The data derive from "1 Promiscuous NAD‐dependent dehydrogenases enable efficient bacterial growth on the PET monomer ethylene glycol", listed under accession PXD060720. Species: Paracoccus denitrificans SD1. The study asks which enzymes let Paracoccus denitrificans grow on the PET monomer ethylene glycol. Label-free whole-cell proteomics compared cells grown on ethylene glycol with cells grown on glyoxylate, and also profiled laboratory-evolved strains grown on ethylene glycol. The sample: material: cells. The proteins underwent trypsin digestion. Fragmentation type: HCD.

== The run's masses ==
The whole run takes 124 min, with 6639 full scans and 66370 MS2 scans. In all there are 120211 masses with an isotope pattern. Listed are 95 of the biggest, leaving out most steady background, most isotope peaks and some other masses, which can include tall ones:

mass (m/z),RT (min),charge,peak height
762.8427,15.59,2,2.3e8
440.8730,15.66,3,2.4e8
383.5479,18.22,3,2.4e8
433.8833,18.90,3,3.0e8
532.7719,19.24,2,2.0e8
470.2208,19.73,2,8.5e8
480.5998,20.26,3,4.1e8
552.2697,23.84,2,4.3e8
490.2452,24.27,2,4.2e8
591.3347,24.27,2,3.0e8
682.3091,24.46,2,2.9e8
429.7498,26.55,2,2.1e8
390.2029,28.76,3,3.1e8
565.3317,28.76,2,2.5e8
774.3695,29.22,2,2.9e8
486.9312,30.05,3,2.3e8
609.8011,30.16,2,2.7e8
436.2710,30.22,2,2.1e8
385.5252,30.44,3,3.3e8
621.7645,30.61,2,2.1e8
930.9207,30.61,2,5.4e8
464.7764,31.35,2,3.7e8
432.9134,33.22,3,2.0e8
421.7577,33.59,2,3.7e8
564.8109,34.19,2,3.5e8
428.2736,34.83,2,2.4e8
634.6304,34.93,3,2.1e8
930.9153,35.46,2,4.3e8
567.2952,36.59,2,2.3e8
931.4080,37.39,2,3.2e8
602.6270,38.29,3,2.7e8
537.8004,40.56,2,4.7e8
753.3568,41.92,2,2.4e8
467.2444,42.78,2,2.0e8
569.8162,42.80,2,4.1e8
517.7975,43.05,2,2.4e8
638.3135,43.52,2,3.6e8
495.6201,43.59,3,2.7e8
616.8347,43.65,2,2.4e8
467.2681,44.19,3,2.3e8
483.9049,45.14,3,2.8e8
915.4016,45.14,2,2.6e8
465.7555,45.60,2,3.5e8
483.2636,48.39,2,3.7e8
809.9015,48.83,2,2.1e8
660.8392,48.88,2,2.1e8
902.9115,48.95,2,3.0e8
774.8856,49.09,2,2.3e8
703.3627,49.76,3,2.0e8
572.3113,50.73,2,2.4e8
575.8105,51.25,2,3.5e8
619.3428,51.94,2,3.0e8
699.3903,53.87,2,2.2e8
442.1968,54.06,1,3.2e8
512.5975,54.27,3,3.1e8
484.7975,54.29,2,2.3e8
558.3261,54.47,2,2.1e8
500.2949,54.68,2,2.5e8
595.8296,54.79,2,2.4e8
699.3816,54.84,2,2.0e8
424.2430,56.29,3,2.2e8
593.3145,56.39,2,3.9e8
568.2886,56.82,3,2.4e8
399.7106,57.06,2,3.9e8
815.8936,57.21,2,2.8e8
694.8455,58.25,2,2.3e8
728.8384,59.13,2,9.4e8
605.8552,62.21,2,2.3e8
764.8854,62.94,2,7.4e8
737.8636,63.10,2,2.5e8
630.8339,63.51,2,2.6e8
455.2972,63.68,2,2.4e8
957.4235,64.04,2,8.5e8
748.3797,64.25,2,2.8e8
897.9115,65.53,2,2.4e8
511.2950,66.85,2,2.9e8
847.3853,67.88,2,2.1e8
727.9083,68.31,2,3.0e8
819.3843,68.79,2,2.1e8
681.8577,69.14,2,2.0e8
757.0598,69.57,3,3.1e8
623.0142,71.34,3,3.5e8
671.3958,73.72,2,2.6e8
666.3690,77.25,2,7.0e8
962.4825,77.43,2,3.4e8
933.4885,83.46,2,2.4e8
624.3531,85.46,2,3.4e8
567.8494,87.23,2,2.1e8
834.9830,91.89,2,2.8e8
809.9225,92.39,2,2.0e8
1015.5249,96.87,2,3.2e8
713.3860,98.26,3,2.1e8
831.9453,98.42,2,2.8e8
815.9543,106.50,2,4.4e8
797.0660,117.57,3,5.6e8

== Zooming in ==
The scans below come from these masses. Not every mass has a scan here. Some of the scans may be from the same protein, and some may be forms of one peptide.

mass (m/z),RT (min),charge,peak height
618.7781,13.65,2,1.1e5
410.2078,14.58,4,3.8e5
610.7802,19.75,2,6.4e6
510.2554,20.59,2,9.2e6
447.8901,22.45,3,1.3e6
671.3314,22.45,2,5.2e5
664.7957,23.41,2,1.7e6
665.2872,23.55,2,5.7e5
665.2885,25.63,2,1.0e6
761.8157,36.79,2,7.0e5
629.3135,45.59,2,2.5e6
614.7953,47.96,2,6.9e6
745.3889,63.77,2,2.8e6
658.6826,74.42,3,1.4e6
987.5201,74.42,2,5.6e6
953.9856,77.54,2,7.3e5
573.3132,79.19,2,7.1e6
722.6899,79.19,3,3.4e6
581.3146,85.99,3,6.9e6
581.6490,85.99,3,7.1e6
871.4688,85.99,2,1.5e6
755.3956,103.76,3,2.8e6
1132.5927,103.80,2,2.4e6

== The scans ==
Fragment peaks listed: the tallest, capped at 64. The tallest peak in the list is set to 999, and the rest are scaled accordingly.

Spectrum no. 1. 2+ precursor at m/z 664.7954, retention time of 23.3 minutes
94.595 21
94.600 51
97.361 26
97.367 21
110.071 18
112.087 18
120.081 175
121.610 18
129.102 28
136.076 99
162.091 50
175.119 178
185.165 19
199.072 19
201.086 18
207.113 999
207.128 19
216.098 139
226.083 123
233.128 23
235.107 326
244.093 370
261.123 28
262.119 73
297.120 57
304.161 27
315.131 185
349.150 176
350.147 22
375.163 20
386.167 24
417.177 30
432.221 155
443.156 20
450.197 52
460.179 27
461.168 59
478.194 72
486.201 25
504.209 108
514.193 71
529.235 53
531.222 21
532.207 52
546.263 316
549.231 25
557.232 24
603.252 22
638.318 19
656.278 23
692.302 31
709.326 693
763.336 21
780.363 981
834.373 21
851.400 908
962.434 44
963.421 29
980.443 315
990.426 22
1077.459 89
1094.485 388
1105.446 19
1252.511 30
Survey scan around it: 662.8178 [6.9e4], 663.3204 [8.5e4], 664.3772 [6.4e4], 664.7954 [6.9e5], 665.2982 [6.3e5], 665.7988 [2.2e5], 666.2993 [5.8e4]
Peak assignments:
mz,ion
112.09,imm. R-17
120.08,imm. F
136.08,imm. Y
175.12,y1
201.09,int EA
207.11,a2
216.10,int NE-28
226.08,int NE-18
235.11,b2
244.09,int NE
262.12,int FN
297.12,int NEA-18
304.16,y2
315.13,int NEA
349.15,b3
386.17,int NEAA
432.22,y4
450.20,a4
460.18,b4-18
461.17,b4-17
478.19,b4
529.24,y5-17
531.22,b5-18
532.21,b5-17
546.26,y5
549.23,b5
656.28,p-17^2+
692.30,y6-17
709.33,y6
763.34,y7-17
780.36,y7
834.37,y8-17
851.40,y8
962.43,y9-18
963.42,y9-17
980.44,y9
1077.46,y10-17
1094.49,y10
Candidate peptides:
1) SFNEAAYNGAER 99%
Protein: Nucleoside-binding protein (Pden_0528, A1AZE6)

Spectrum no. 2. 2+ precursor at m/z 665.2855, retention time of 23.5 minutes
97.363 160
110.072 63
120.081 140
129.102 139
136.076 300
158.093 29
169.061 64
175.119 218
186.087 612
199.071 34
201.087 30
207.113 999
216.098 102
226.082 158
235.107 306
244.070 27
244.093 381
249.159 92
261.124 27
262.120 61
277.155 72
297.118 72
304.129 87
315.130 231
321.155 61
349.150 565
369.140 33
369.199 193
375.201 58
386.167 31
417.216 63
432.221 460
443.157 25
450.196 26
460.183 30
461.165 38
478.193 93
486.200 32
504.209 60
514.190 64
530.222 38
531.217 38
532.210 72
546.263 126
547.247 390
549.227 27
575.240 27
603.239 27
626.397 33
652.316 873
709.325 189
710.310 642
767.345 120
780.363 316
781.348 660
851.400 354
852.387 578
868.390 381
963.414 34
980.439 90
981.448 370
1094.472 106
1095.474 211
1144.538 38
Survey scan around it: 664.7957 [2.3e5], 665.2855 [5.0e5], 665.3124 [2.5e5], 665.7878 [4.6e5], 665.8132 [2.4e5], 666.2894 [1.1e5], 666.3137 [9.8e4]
Compared with scan 1, this peptide measures about 0.98 Da heavier. The peaks in common include scan 1's b2, b3, b4, b5, y1 and y4. Moved by the same mass: that scan's y5 to 547.25, y6 to 710.31, y7 to 781.35, y8 to 852.39, y10 to 1095.47.
Peak assignments:
mz,ion
120.08,imm. F
136.08,imm. Y
158.09,y1-17
175.12,y1
201.09,int EA
207.11,a2
216.10,int NE-28
226.08,int NE-18
235.11,b2
244.09,int NE
262.12,int FN
297.12,int NEA-18
315.13,int NEA
321.16,a3
349.15,b3
375.20,y3
386.17,int NEAA
432.22,y4
450.20,a4
460.18,b4-18
461.17,b4-17
478.19,b4
530.22,y5-17
531.22,b5-18
532.21,b5-17
547.25,y5
549.23,b5
603.24,b6-17
710.31,y6
781.35,y7
852.39,y8
963.41,y9-18
1095.47,y10
Candidate peptides:
1) SFNEAAYN[+0.9840]GAER 99%
Protein: Nucleoside-binding protein (Pden_0528, A1AZE6)

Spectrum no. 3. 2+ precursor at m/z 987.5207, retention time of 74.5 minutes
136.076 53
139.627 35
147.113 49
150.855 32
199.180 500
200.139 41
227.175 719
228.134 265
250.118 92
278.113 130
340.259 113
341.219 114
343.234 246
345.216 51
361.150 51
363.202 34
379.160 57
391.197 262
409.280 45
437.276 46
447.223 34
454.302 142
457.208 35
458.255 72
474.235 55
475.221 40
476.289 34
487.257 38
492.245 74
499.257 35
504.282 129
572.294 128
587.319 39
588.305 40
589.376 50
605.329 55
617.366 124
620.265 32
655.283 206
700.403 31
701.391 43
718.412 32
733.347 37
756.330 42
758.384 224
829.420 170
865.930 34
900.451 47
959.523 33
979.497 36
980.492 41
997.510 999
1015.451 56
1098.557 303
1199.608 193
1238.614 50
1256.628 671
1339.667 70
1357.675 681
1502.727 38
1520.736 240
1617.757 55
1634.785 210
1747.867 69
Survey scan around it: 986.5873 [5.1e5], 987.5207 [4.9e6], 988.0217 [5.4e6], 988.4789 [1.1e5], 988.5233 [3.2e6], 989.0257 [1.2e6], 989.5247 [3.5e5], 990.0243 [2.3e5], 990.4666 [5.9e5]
Peak assignments:
mz,ion
136.08,imm. Y
147.11,y1
199.18,a2
200.14,int IN-28
227.18,b2
228.13,int IN
250.12,int NY-28
278.11,int NY
340.26,b3
341.22,int IIN
343.23,y3
361.15,int NYT-18
379.16,int NYT
391.20,int INY
437.28,b4-17
454.30,b4
492.25,int INYT
499.26,y9^2+
504.28,int IINY
617.37,b5
655.28,int PAAWND
700.40,b6-18
701.39,b6-17
718.41,b6
758.38,y6
829.42,y7
865.93,y16-17^2+
900.45,y8
959.52,b9-18
979.50,y9-18
980.49,y9-17
997.51,y9
1098.56,y10
1199.61,y11
1238.61,y12-18
1256.63,y12
1339.67,y13-18
1357.68,y13
1502.73,y14-18
1520.74,y14
1617.76,y15-17
1634.79,y15
1747.87,y16
Candidate peptides:
1) LIINYTGTTPAAWNDPVK 99%
Protein: Nucleoside-binding protein (Pden_0528, A1AZE6)

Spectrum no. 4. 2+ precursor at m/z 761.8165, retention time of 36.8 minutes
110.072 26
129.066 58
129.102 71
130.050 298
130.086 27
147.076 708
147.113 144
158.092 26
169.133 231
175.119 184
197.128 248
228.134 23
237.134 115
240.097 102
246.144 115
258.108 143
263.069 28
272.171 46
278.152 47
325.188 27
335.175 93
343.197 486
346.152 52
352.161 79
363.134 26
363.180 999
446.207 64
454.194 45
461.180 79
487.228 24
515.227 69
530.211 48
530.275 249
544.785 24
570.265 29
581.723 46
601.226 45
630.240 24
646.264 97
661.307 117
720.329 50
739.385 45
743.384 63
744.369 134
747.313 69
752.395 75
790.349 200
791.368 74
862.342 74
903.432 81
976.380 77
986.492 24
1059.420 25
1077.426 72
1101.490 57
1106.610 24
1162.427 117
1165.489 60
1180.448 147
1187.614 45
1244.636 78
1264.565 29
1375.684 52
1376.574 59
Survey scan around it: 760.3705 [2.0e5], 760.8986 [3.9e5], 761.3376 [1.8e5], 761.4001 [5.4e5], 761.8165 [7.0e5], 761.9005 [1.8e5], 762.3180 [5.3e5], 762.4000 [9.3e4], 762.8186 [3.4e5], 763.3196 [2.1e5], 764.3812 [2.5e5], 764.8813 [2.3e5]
Peak assignments:
mz,ion
110.07,imm. H
129.07,y1-18
130.05,y1-17
147.08,y1
169.13,int PV-28
197.13,int PV
228.13,y2-18
237.13,b2
246.14,y2
325.19,y3-18
343.20,y3
352.16,b3
446.21,y4
487.23,a4
515.23,b4
530.21,b9-18^2+
581.72,b10-18^2+
630.24,b11-18^2+
646.26,b5
747.31,b6
862.34,b7
976.38,b8
1059.42,b9-18
1077.43,b9
1162.43,b10-18
1180.45,b10
1376.57,b12
Candidate peptides:
1) VHDYMTDNTCPVQ 90%
Protein: Nucleoside-binding protein (Pden_0528, A1AZE6)

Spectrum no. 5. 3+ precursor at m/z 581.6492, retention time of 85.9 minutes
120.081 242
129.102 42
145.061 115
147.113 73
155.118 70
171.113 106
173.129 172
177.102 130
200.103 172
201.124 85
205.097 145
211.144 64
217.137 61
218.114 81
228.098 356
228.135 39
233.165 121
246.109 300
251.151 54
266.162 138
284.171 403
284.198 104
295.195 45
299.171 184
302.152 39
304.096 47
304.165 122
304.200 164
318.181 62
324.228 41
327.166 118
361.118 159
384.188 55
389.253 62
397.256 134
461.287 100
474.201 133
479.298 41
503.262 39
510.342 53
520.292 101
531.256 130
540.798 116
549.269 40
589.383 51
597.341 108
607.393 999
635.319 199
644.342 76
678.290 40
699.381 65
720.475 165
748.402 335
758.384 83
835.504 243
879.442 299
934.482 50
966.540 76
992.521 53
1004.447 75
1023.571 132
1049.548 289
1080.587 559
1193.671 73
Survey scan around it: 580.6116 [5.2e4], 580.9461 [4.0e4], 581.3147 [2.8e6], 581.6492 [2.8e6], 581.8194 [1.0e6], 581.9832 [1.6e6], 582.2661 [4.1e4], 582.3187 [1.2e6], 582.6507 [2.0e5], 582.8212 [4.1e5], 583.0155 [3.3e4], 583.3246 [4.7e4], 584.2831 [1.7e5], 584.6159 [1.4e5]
Peak assignments:
mz,ion
120.08,imm. F
129.10,y1-18
145.06,b2
147.11,y1
171.11,int IG
173.13,int TV-28
177.10,int GF-28
201.12,int TV
205.10,int GF
211.14,int IP
218.11,a3
228.10,b3-18
228.14,int IGG
246.11,b3
251.15,int IH
266.16,y2-18
284.17,y2
304.10,int GMD
304.17,int VGF
304.20,y5^2+
318.18,int GFI
324.23,int IPL
327.17,b4-18
361.12,int GGMD
384.19,b5-18
397.26,y3
461.29,int PLIH
510.34,y4
531.26,b6-18
540.80,y10^2+
549.27,b6
597.34,y11^2+
607.39,y5
644.34,b7-18
699.38,y13^2+
720.48,y6
758.38,b9-18
835.50,y7
966.54,y8
1004.45,b11-18
1023.57,y9
1080.59,y10
1193.67,y11
Candidate peptides:
1) SGTVGFIGGMDIPLIHK isolated at M+1 99%
Protein: Nucleoside-binding protein (Pden_0528, A1AZE6)

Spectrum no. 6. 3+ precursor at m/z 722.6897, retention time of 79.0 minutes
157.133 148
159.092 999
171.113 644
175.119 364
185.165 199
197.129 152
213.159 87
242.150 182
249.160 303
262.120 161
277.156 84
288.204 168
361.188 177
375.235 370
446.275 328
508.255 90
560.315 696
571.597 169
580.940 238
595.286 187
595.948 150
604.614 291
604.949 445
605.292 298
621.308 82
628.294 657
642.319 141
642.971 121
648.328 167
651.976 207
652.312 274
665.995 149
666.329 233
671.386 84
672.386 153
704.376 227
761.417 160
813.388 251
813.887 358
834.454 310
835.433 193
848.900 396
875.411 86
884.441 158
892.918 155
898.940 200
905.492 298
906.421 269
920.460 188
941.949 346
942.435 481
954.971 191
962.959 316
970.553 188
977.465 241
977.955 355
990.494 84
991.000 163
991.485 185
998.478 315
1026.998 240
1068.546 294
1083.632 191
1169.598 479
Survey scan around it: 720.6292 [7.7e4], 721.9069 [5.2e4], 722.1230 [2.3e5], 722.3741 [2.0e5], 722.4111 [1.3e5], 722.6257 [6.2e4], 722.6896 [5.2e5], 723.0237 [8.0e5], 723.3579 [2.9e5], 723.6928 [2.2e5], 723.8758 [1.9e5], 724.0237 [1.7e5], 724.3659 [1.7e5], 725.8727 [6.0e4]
Peak assignments: none made
Candidate peptides: no reliable match

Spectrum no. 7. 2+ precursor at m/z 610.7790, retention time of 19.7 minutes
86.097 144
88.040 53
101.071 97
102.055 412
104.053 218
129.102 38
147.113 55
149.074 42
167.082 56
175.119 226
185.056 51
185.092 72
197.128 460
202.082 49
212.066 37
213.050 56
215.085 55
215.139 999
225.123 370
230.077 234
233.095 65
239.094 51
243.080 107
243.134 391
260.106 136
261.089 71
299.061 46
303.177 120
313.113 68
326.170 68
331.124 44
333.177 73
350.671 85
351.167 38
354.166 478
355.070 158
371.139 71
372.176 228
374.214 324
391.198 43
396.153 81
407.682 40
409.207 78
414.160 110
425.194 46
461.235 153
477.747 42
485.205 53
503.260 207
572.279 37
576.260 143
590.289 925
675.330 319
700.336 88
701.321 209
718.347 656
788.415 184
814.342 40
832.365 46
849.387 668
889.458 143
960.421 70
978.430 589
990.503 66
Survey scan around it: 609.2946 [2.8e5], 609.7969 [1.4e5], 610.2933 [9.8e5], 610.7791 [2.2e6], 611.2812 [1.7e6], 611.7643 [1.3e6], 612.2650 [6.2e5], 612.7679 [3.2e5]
Peak assignments:
mz,ion
86.10,imm. L/I
101.07,imm. Q
102.06,a1
104.05,imm. M
175.12,y1
215.14,a2
225.12,b2-18
233.10,int EM-28
243.08,int EM-18
243.13,b2
260.11,int MQ
261.09,int EM
303.18,y2
350.67,y6-18^2+
351.17,y6-17^2+
354.17,b3-18
372.18,b3
374.21,y3
425.19,y7^2+
485.21,b4-18
503.26,y4
572.28,y5-18
590.29,y5
700.34,y6-18
701.32,y6-17
718.35,y6
832.37,y7-17
849.39,y7
960.42,y8-18
978.43,y8
Candidate peptides:
1) ELEMQSEAQR 99%
Protein: Nucleoside-binding protein (Pden_0528, A1AZE6)
Likely co-fragmented peptide: DNTTIVDGAGEK (2+, m/z 610.29): y1 147.11, b2 230.08, b3 331.12, y3 333.18, y5 461.24, y6 576.26, y7 675.33, y8 788.42, y9 889.46, y10 990.50

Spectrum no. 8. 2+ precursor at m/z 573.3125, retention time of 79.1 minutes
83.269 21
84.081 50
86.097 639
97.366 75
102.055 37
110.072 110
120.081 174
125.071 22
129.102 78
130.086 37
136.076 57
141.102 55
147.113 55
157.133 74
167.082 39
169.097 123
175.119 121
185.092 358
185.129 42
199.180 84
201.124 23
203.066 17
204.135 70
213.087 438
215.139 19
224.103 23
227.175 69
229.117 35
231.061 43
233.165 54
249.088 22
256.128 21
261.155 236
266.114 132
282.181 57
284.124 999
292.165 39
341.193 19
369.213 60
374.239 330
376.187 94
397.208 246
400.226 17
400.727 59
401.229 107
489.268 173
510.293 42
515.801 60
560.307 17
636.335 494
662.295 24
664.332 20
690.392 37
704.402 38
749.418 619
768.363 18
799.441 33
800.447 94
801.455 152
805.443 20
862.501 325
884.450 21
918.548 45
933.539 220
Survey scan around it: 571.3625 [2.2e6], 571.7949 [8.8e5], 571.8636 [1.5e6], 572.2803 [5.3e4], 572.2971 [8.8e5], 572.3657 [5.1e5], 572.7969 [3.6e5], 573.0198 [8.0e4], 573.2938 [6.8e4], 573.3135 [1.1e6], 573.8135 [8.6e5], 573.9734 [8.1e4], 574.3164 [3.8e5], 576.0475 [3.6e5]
Peak assignments:
mz,ion
84.08,imm. K-17
86.10,imm. L/I
120.08,imm. F
129.10,y1-18
130.09,y1-17
141.10,int PA-28
147.11,y1
157.13,int AL-28
169.10,int PA
185.09,a2
185.13,int AL
199.18,int LI-28
201.12,int DL-28
204.14,y2
213.09,b2
227.18,int LI
229.12,int DL
256.13,a3
261.16,y3
266.11,b3-18
282.18,int PAL
284.12,b3
369.21,a4
374.24,y4
376.19,int IFD
397.21,b4
489.27,y5
510.29,b5
515.80,y10^2+
636.34,y6
749.42,y7
862.50,y8
933.54,y9
Candidate peptides:
1) DPALIFDLGGK 99%
Protein: Nucleoside-binding protein (Pden_0528, A1AZE6)

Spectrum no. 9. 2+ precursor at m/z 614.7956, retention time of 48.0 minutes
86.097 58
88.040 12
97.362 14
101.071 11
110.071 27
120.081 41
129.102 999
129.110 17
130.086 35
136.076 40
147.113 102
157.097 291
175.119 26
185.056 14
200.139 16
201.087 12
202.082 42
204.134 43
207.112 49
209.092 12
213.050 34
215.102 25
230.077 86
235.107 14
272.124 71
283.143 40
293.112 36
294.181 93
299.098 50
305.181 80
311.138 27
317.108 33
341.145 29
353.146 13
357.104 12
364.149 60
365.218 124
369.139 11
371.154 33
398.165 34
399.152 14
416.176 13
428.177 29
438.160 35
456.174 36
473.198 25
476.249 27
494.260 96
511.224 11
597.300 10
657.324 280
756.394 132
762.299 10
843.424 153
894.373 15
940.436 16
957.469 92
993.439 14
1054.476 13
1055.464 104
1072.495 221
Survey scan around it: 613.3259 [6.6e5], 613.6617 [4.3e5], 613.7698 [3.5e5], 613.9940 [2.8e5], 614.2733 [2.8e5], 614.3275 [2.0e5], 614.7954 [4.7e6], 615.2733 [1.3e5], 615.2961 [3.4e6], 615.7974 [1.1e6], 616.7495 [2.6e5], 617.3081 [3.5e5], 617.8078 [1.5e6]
Peak assignments:
mz,ion
88.04,imm. D
120.08,imm. F
129.10,a2
130.09,y1-17
136.08,imm. Y
147.11,y1
157.10,b2
201.09,int EA
202.08,int NS
215.10,int VD
230.08,int DN
272.12,b3
293.11,int YE
294.18,y2
299.10,int DNS-18
317.11,int DNS
364.15,int YEA
365.22,y3
369.14,b4-17
416.18,int VDNS
456.17,b5-17
473.20,b5
476.25,y4-18
494.26,y4
657.32,y5
756.39,y6
843.42,y7
940.44,y8-17
957.47,y8
1054.48,y9-18
1055.46,y9-17
1072.50,y9
Candidate peptides:
1) GVDNSVYEAFK 99%
Protein: Nucleoside-binding protein (Pden_0528, A1AZE6)

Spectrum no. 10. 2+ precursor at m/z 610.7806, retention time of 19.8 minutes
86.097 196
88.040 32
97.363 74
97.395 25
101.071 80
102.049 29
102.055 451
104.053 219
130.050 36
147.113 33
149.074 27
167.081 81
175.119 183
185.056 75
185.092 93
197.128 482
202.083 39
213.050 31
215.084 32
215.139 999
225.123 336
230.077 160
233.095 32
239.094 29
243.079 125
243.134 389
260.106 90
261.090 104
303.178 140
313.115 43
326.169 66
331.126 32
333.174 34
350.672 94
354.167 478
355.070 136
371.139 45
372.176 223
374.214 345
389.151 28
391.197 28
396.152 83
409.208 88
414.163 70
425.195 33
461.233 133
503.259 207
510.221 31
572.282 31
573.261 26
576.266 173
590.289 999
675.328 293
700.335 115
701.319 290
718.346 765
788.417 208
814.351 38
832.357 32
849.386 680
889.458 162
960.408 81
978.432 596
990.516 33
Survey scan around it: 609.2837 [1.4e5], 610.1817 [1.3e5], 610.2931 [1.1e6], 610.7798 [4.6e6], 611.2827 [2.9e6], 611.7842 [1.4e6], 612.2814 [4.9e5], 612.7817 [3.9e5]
The same precursor as scan 7 and at about the same time. Recurring here: that scan's y2, y3, y4, y5, y6, y7, y7^2+ and y8.
Peak assignments:
mz,ion
86.10,imm. L/I
101.07,imm. Q
102.06,a1
104.05,imm. M
175.12,y1
215.14,a2
225.12,b2-18
233.10,int EM-28
243.08,int EM-18
243.13,b2
260.11,int MQ
261.09,int EM
303.18,y2
350.67,y6-18^2+
354.17,b3-18
371.14,int EMQ-18
372.18,b3
374.21,y3
389.15,int EMQ
425.20,y7^2+
503.26,y4
572.28,y5-18
573.26,y5-17
590.29,y5
700.34,y6-18
701.32,y6-17
718.35,y6
832.36,y7-17
849.39,y7
978.43,y8
Candidate peptides:
1) ELEMQSEAQR 99%
Protein: Nucleoside-binding protein (Pden_0528, A1AZE6)
Likely co-fragmented peptide: DNTTIVDGAGEK (2+, m/z 610.29): y1 147.11, b2 230.08, b3 331.13, y3 333.17, y5 461.23, y6 576.27, y7 675.33, y8 788.42, y9 889.46, y10 990.52

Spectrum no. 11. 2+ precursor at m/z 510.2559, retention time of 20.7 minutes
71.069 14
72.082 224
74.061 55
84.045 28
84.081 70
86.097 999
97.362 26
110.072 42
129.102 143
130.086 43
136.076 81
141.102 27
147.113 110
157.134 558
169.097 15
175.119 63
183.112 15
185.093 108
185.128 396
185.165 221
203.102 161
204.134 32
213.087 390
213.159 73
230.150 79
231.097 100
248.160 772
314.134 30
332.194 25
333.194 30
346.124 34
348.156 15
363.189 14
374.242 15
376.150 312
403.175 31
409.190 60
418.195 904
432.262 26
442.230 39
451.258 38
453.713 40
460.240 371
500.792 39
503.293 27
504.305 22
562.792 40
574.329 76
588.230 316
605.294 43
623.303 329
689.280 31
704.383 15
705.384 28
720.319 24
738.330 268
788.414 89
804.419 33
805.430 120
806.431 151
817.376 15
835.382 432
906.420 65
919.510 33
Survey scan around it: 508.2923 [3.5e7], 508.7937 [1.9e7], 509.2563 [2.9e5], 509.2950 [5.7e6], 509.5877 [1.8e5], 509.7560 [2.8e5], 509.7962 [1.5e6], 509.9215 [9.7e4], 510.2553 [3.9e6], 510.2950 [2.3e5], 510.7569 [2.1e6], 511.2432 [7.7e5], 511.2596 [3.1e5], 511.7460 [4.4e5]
Peak assignments:
mz,ion
74.06,imm. T
84.08,imm. K-17
86.10,imm. L/I
129.10,y1-18
130.09,y1-17
136.08,imm. Y
141.10,int AP-28
147.11,y1
157.13,a2
169.10,int AP
185.09,int PD-28
185.13,b2
213.09,int PD
230.15,y2-18
248.16,y2
314.13,int PDT
363.19,y3
376.15,int PDY
409.19,y7-18^2+
418.20,y7^2+
442.23,y4-18
453.71,y8^2+
460.24,y4
588.23,int PDYPD
605.29,y5-18
623.30,y5
689.28,int PDYPDT
720.32,y6-18
738.33,y6
817.38,y7-18
835.38,y7
906.42,y8
Candidate peptides:
1) IAPDYPDTK 99%
Protein: Nucleoside-binding protein (Pden_0528, A1AZE6)

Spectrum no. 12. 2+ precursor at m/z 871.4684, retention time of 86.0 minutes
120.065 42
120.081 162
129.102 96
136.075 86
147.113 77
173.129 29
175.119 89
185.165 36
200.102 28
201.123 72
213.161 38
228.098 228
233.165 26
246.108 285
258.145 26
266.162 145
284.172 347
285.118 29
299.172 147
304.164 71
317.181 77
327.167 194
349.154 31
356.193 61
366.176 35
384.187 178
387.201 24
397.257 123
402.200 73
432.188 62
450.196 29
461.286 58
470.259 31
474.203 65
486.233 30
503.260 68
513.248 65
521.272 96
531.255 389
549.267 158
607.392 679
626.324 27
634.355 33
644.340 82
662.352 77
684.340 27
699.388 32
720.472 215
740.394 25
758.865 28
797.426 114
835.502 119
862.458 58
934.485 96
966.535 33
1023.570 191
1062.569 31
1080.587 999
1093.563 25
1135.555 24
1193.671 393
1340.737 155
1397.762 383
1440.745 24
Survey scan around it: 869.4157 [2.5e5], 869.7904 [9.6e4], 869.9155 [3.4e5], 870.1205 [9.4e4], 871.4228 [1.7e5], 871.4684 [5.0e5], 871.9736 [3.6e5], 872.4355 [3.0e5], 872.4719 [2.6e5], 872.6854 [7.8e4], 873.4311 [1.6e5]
Peak assignments:
mz,ion
120.08,imm. F
129.10,y1-18
147.11,y1
173.13,int TV-28
201.12,int TV
228.10,b3-18
246.11,b3
258.15,int GTV
266.16,y2-18
284.17,y2
304.16,int VGF
327.17,b4-18
384.19,b5-18
397.26,y3
402.20,b5
461.29,int PLIH
521.27,a6
531.26,b6-18
549.27,b6
607.39,y5
634.36,a7
644.34,b7-18
662.35,b7
699.39,y13^2+
720.47,y6
835.50,y7
862.46,p-18^2+
966.54,y8
1023.57,y9
1062.57,y10-18
1080.59,y10
1135.56,b12
1193.67,y11
1340.74,y12
1397.76,y13
1440.75,b15-18
Candidate peptides:
1) SGTVGFIGGMDIPLIHK 99%
Protein: Nucleoside-binding protein (Pden_0528, A1AZE6)

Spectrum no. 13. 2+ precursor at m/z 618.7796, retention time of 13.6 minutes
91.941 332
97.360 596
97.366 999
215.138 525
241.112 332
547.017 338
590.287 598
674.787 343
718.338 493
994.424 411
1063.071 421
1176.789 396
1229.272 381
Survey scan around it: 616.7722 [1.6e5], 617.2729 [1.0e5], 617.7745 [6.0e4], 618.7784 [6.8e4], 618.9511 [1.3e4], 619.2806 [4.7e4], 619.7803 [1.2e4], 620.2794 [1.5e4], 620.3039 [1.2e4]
Relative to scan 10, the neutral mass is about 16.00 Da heavier. Shared peaks include scan 10's y5 and y6. Shifted by that mass: scan 10's y8 to 994.42.
Peak assignments:
mz,ion
215.14,a2
590.29,y5
718.34,y6
994.42,y8
Candidate peptides:
1) ELEM[+15.9949]QSEAQR 90%
Protein: Nucleoside-binding protein (Pden_0528, A1AZE6)

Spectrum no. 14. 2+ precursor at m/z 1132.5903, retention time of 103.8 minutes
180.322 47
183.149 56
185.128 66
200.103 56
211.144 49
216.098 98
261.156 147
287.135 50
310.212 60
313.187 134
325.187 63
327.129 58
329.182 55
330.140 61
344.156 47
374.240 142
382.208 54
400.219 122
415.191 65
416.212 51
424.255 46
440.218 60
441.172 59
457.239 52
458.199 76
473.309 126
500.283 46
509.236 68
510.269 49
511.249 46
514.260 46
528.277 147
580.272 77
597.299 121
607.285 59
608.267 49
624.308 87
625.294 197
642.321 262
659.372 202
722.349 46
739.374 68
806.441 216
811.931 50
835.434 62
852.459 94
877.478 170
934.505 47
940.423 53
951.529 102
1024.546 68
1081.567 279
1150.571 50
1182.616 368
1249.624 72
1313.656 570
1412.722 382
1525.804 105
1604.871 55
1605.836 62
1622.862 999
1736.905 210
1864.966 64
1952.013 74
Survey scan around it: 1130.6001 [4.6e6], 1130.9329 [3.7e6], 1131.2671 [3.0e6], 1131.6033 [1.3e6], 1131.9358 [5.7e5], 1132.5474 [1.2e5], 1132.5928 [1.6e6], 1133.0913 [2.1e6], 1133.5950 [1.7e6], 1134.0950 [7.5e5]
Peak assignments:
mz,ion
183.15,int PI-28
185.13,b2
200.10,int AQ
211.14,int PI
216.10,int QS
261.16,y2
287.14,int AQS
310.21,int PIV
313.19,b3
325.19,int NPI
330.14,int SGAN
344.16,int AQSG
374.24,y3
382.21,b4-18
400.22,b4
424.26,int NPIV
440.22,b5-17
457.24,b5
473.31,y4
500.28,a6
510.27,b6-18
511.25,b6-17
528.28,b6
624.31,b7-18
625.29,b7-17
642.32,b7
659.37,y6
722.35,b8-17
739.37,b8
806.44,y7
811.93,y15^2+
835.43,b9-17
852.46,b9
877.48,y8
934.51,b10-17
951.53,b10
1024.55,y9
1081.57,y10
1182.62,y11
1313.66,y12
1412.72,y13
1525.80,y14
1622.86,y15
1736.91,y16
1864.97,y18
Candidate peptides:
1) LAQSGANPIVMTGFAFGEVLNK 99%
Protein: Nucleoside-binding protein (Pden_0528, A1AZE6)

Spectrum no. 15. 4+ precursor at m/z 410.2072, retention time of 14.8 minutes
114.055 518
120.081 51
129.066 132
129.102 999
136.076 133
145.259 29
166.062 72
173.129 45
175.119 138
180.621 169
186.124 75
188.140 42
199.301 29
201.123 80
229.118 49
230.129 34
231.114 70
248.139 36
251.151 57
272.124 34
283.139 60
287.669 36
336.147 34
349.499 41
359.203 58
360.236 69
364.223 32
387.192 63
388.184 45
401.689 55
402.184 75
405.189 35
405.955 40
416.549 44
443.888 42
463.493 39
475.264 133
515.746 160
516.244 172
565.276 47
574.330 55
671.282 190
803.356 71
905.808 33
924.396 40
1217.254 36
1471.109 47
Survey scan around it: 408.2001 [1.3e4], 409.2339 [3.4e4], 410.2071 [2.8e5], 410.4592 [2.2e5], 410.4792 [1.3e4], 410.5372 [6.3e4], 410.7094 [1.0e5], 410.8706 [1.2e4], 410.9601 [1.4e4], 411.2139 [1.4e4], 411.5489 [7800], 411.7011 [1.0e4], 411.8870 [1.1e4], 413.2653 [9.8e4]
Peak assignments: none made
Candidate peptides: no peptide assigned

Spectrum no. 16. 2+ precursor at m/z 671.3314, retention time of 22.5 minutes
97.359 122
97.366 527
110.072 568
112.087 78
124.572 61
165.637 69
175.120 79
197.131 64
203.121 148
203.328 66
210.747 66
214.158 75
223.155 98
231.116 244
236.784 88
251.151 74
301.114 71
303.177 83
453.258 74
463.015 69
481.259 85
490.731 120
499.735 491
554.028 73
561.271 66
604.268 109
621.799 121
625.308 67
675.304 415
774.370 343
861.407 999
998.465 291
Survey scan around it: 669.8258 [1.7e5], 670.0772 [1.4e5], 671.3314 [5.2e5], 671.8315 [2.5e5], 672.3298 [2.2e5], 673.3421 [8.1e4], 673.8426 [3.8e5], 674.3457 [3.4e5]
Peak assignments:
mz,ion
110.07,imm. H
112.09,imm. R-17
175.12,y1
203.12,a2
223.16,int LH-28
231.12,b2
251.15,int LH
303.18,y3
481.26,b4
490.73,y10-18^2+
499.74,y10^2+
604.27,y6
621.80,y12^2+
675.30,y7
774.37,y8
861.41,y9
998.47,y10
Candidate peptides:
1) VMLHSVAGDEAGR 99%
Protein: histidine kinase (Pden_1771, A1B2X4)

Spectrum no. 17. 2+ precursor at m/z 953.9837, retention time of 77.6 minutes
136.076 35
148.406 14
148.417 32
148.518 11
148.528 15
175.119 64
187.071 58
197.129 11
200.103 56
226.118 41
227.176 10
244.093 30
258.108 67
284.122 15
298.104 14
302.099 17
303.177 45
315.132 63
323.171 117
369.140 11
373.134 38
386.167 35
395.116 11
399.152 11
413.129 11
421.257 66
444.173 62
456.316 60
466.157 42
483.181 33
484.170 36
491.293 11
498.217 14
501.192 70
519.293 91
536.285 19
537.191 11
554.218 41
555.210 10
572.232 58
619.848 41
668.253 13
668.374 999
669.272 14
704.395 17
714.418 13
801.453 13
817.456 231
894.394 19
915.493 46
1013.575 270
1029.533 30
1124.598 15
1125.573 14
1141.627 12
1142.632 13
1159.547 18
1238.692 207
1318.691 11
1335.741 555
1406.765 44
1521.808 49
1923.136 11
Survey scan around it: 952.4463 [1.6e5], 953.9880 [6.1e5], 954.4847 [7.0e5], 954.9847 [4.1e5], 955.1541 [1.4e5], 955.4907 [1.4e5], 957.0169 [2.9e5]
Peak assignments:
mz,ion
175.12,y1
187.07,b2
197.13,int PV
200.10,int AQ
226.12,int PQ
244.09,int QD
258.11,b3
284.12,int DAP
315.13,int AQD
323.17,int PPQ
369.14,b4-17
386.17,b4
421.26,y3
483.18,b5-18
484.17,b5-17
501.19,b5
519.29,int PPQPV
536.29,y4
554.22,b6-18
555.21,b6-17
572.23,b6
619.85,y11^2+
668.37,y12^2+
817.46,y7
894.39,b9
1013.58,y9
1124.60,y10-17
1141.63,y10
1142.63,y10 iso1
1238.69,y11
1335.74,y12
1406.77,y13
1521.81,y14
Candidate peptides:
1) DAAQDAPPQPVPALDFVR 99%
Protein: histidine kinase (Pden_1771, A1B2X4)

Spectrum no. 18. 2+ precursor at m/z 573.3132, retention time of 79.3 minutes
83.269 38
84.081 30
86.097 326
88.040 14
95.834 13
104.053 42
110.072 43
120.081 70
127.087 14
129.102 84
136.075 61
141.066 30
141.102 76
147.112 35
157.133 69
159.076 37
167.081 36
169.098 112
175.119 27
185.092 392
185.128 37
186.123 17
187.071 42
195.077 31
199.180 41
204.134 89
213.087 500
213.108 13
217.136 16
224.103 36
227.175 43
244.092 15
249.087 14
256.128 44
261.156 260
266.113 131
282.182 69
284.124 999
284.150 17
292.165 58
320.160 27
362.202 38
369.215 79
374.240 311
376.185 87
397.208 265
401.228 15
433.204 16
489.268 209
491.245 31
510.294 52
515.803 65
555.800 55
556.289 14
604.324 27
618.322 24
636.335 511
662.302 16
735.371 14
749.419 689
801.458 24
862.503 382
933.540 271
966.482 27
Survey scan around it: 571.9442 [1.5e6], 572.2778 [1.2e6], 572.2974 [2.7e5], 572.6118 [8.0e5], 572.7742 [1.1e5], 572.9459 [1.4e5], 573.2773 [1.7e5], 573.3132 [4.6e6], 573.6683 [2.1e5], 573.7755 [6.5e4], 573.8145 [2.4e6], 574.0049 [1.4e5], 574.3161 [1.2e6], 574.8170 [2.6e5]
Same precursor as scan 8 and at about the same time. Shared peaks include that scan's y3, y4, y5, y6, y7, y8, y9 and y10^2+.
Peak assignments:
mz,ion
84.08,imm. K-17
86.10,imm. L/I
88.04,a1
120.08,imm. F
129.10,y1-18
141.10,int PA-28
147.11,y1
157.13,int AL-28
169.10,int PA
185.09,a2
185.13,int AL
186.12,y2-18
195.08,b2-18
199.18,int LI-28
204.13,y2
213.09,b2
227.18,int LI
256.13,a3
261.16,y3
266.11,b3-18
282.18,int PAL
284.12,b3
369.22,a4
374.24,y4
376.19,int IFD
397.21,b4
489.27,y5
510.29,b5
515.80,y10^2+
618.32,y6-18
636.34,y6
749.42,y7
862.50,y8
933.54,y9
Candidate peptides:
1) DPALIFDLGGK 99%
Protein: Nucleoside-binding protein (Pden_0528, A1AZE6)

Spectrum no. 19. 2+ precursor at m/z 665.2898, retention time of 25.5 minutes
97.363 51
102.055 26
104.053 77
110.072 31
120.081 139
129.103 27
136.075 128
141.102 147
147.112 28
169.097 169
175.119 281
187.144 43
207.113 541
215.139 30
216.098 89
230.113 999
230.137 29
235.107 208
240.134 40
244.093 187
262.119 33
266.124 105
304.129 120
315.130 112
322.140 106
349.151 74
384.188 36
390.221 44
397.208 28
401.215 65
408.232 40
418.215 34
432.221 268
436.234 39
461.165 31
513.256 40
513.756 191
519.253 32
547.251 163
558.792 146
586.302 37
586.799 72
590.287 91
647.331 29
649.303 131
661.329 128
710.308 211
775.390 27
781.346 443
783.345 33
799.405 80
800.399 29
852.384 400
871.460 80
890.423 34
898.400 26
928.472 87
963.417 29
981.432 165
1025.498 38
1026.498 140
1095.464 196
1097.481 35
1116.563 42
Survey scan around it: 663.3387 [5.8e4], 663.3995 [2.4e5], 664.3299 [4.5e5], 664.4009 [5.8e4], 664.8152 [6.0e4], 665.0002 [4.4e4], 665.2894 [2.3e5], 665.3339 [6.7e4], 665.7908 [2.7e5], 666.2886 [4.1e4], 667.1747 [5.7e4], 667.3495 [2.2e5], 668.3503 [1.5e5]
Same precursor as scan 2, but 2 min later. Shared peaks include that scan's b3, y1, y4, y5, y6, y7, y8 and y10.
Peak assignments:
mz,ion
102.06,imm. E
120.08,imm. F
136.08,imm. Y
175.12,y1
207.11,a2
216.10,int NE-28
235.11,b2
244.09,int NE
262.12,int FN
315.13,int NEA
349.15,b3
432.22,y4
461.17,b4-17
547.25,y5
710.31,y6
781.35,y7
852.38,y8
963.42,y9-18
981.43,y9
1095.46,y10
Candidate peptides:
1) SFNEAAYN[+0.9840]GAER 99%
Protein: Nucleoside-binding protein (Pden_0528, A1AZE6)

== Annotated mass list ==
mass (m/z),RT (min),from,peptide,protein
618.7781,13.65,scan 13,ELEM[+15.9949]QSEAQR,Nucleoside-binding protein (A1AZE6)
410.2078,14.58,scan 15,unknown,-
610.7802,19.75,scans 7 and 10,ELEMQSEAQR,Nucleoside-binding protein (A1AZE6)
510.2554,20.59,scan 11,IAPDYPDTK,Nucleoside-binding protein (A1AZE6)
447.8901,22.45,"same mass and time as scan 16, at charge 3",VMLHSVAGDEAGR,histidine kinase (A1B2X4)
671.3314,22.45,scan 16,VMLHSVAGDEAGR,histidine kinase (A1B2X4)
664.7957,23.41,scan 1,SFNEAAYNGAER,Nucleoside-binding protein (A1AZE6)
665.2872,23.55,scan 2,SFNEAAYN[+0.9840]GAER,Nucleoside-binding protein (A1AZE6)
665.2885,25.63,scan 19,SFNEAAYN[+0.9840]GAER,Nucleoside-binding protein (A1AZE6)
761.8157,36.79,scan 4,VHDYMTDNTCPVQ,Nucleoside-binding protein (A1AZE6)
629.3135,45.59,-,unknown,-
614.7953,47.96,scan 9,GVDNSVYEAFK,Nucleoside-binding protein (A1AZE6)
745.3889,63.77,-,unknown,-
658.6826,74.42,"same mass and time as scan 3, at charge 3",LIINYTGTTPAAWNDPVK,Nucleoside-binding protein (A1AZE6)
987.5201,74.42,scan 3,LIINYTGTTPAAWNDPVK,Nucleoside-binding protein (A1AZE6)
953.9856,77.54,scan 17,DAAQDAPPQPVPALDFVR,histidine kinase (A1B2X4)
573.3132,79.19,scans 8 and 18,DPALIFDLGGK,Nucleoside-binding protein (A1AZE6)
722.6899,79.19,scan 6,unknown,-
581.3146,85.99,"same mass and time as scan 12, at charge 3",SGTVGFIGGMDIPLIHK,Nucleoside-binding protein (A1AZE6)
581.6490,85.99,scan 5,SGTVGFIGGMDIPLIHK isolated at M+1,Nucleoside-binding protein (A1AZE6)
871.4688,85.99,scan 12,SGTVGFIGGMDIPLIHK,Nucleoside-binding protein (A1AZE6)
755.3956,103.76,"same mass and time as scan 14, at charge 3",LAQSGANPIVMTGFAFGEVLNK,Nucleoside-binding protein (A1AZE6)
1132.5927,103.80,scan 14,LAQSGANPIVMTGFAFGEVLNK,Nucleoside-binding protein (A1AZE6)

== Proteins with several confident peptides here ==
- Scans 1, 2, 3, 4, 5, 7, 8, 9, 10, 11, 12, 13, 14, 18 and 19: 9 peptides of Nucleoside-binding protein (Pden_0528, A1AZE6). These scans cover residues 23-33, 37-48, 59-68, 75-105, 142-158, 176-193, 253-263 and 316-328 of its 328 residues.
- Scans 16 and 17: 2 peptides of histidine kinase (Pden_1771, A1B2X4). These scans cover residues 291-308 and 321-333 of its 445 residues.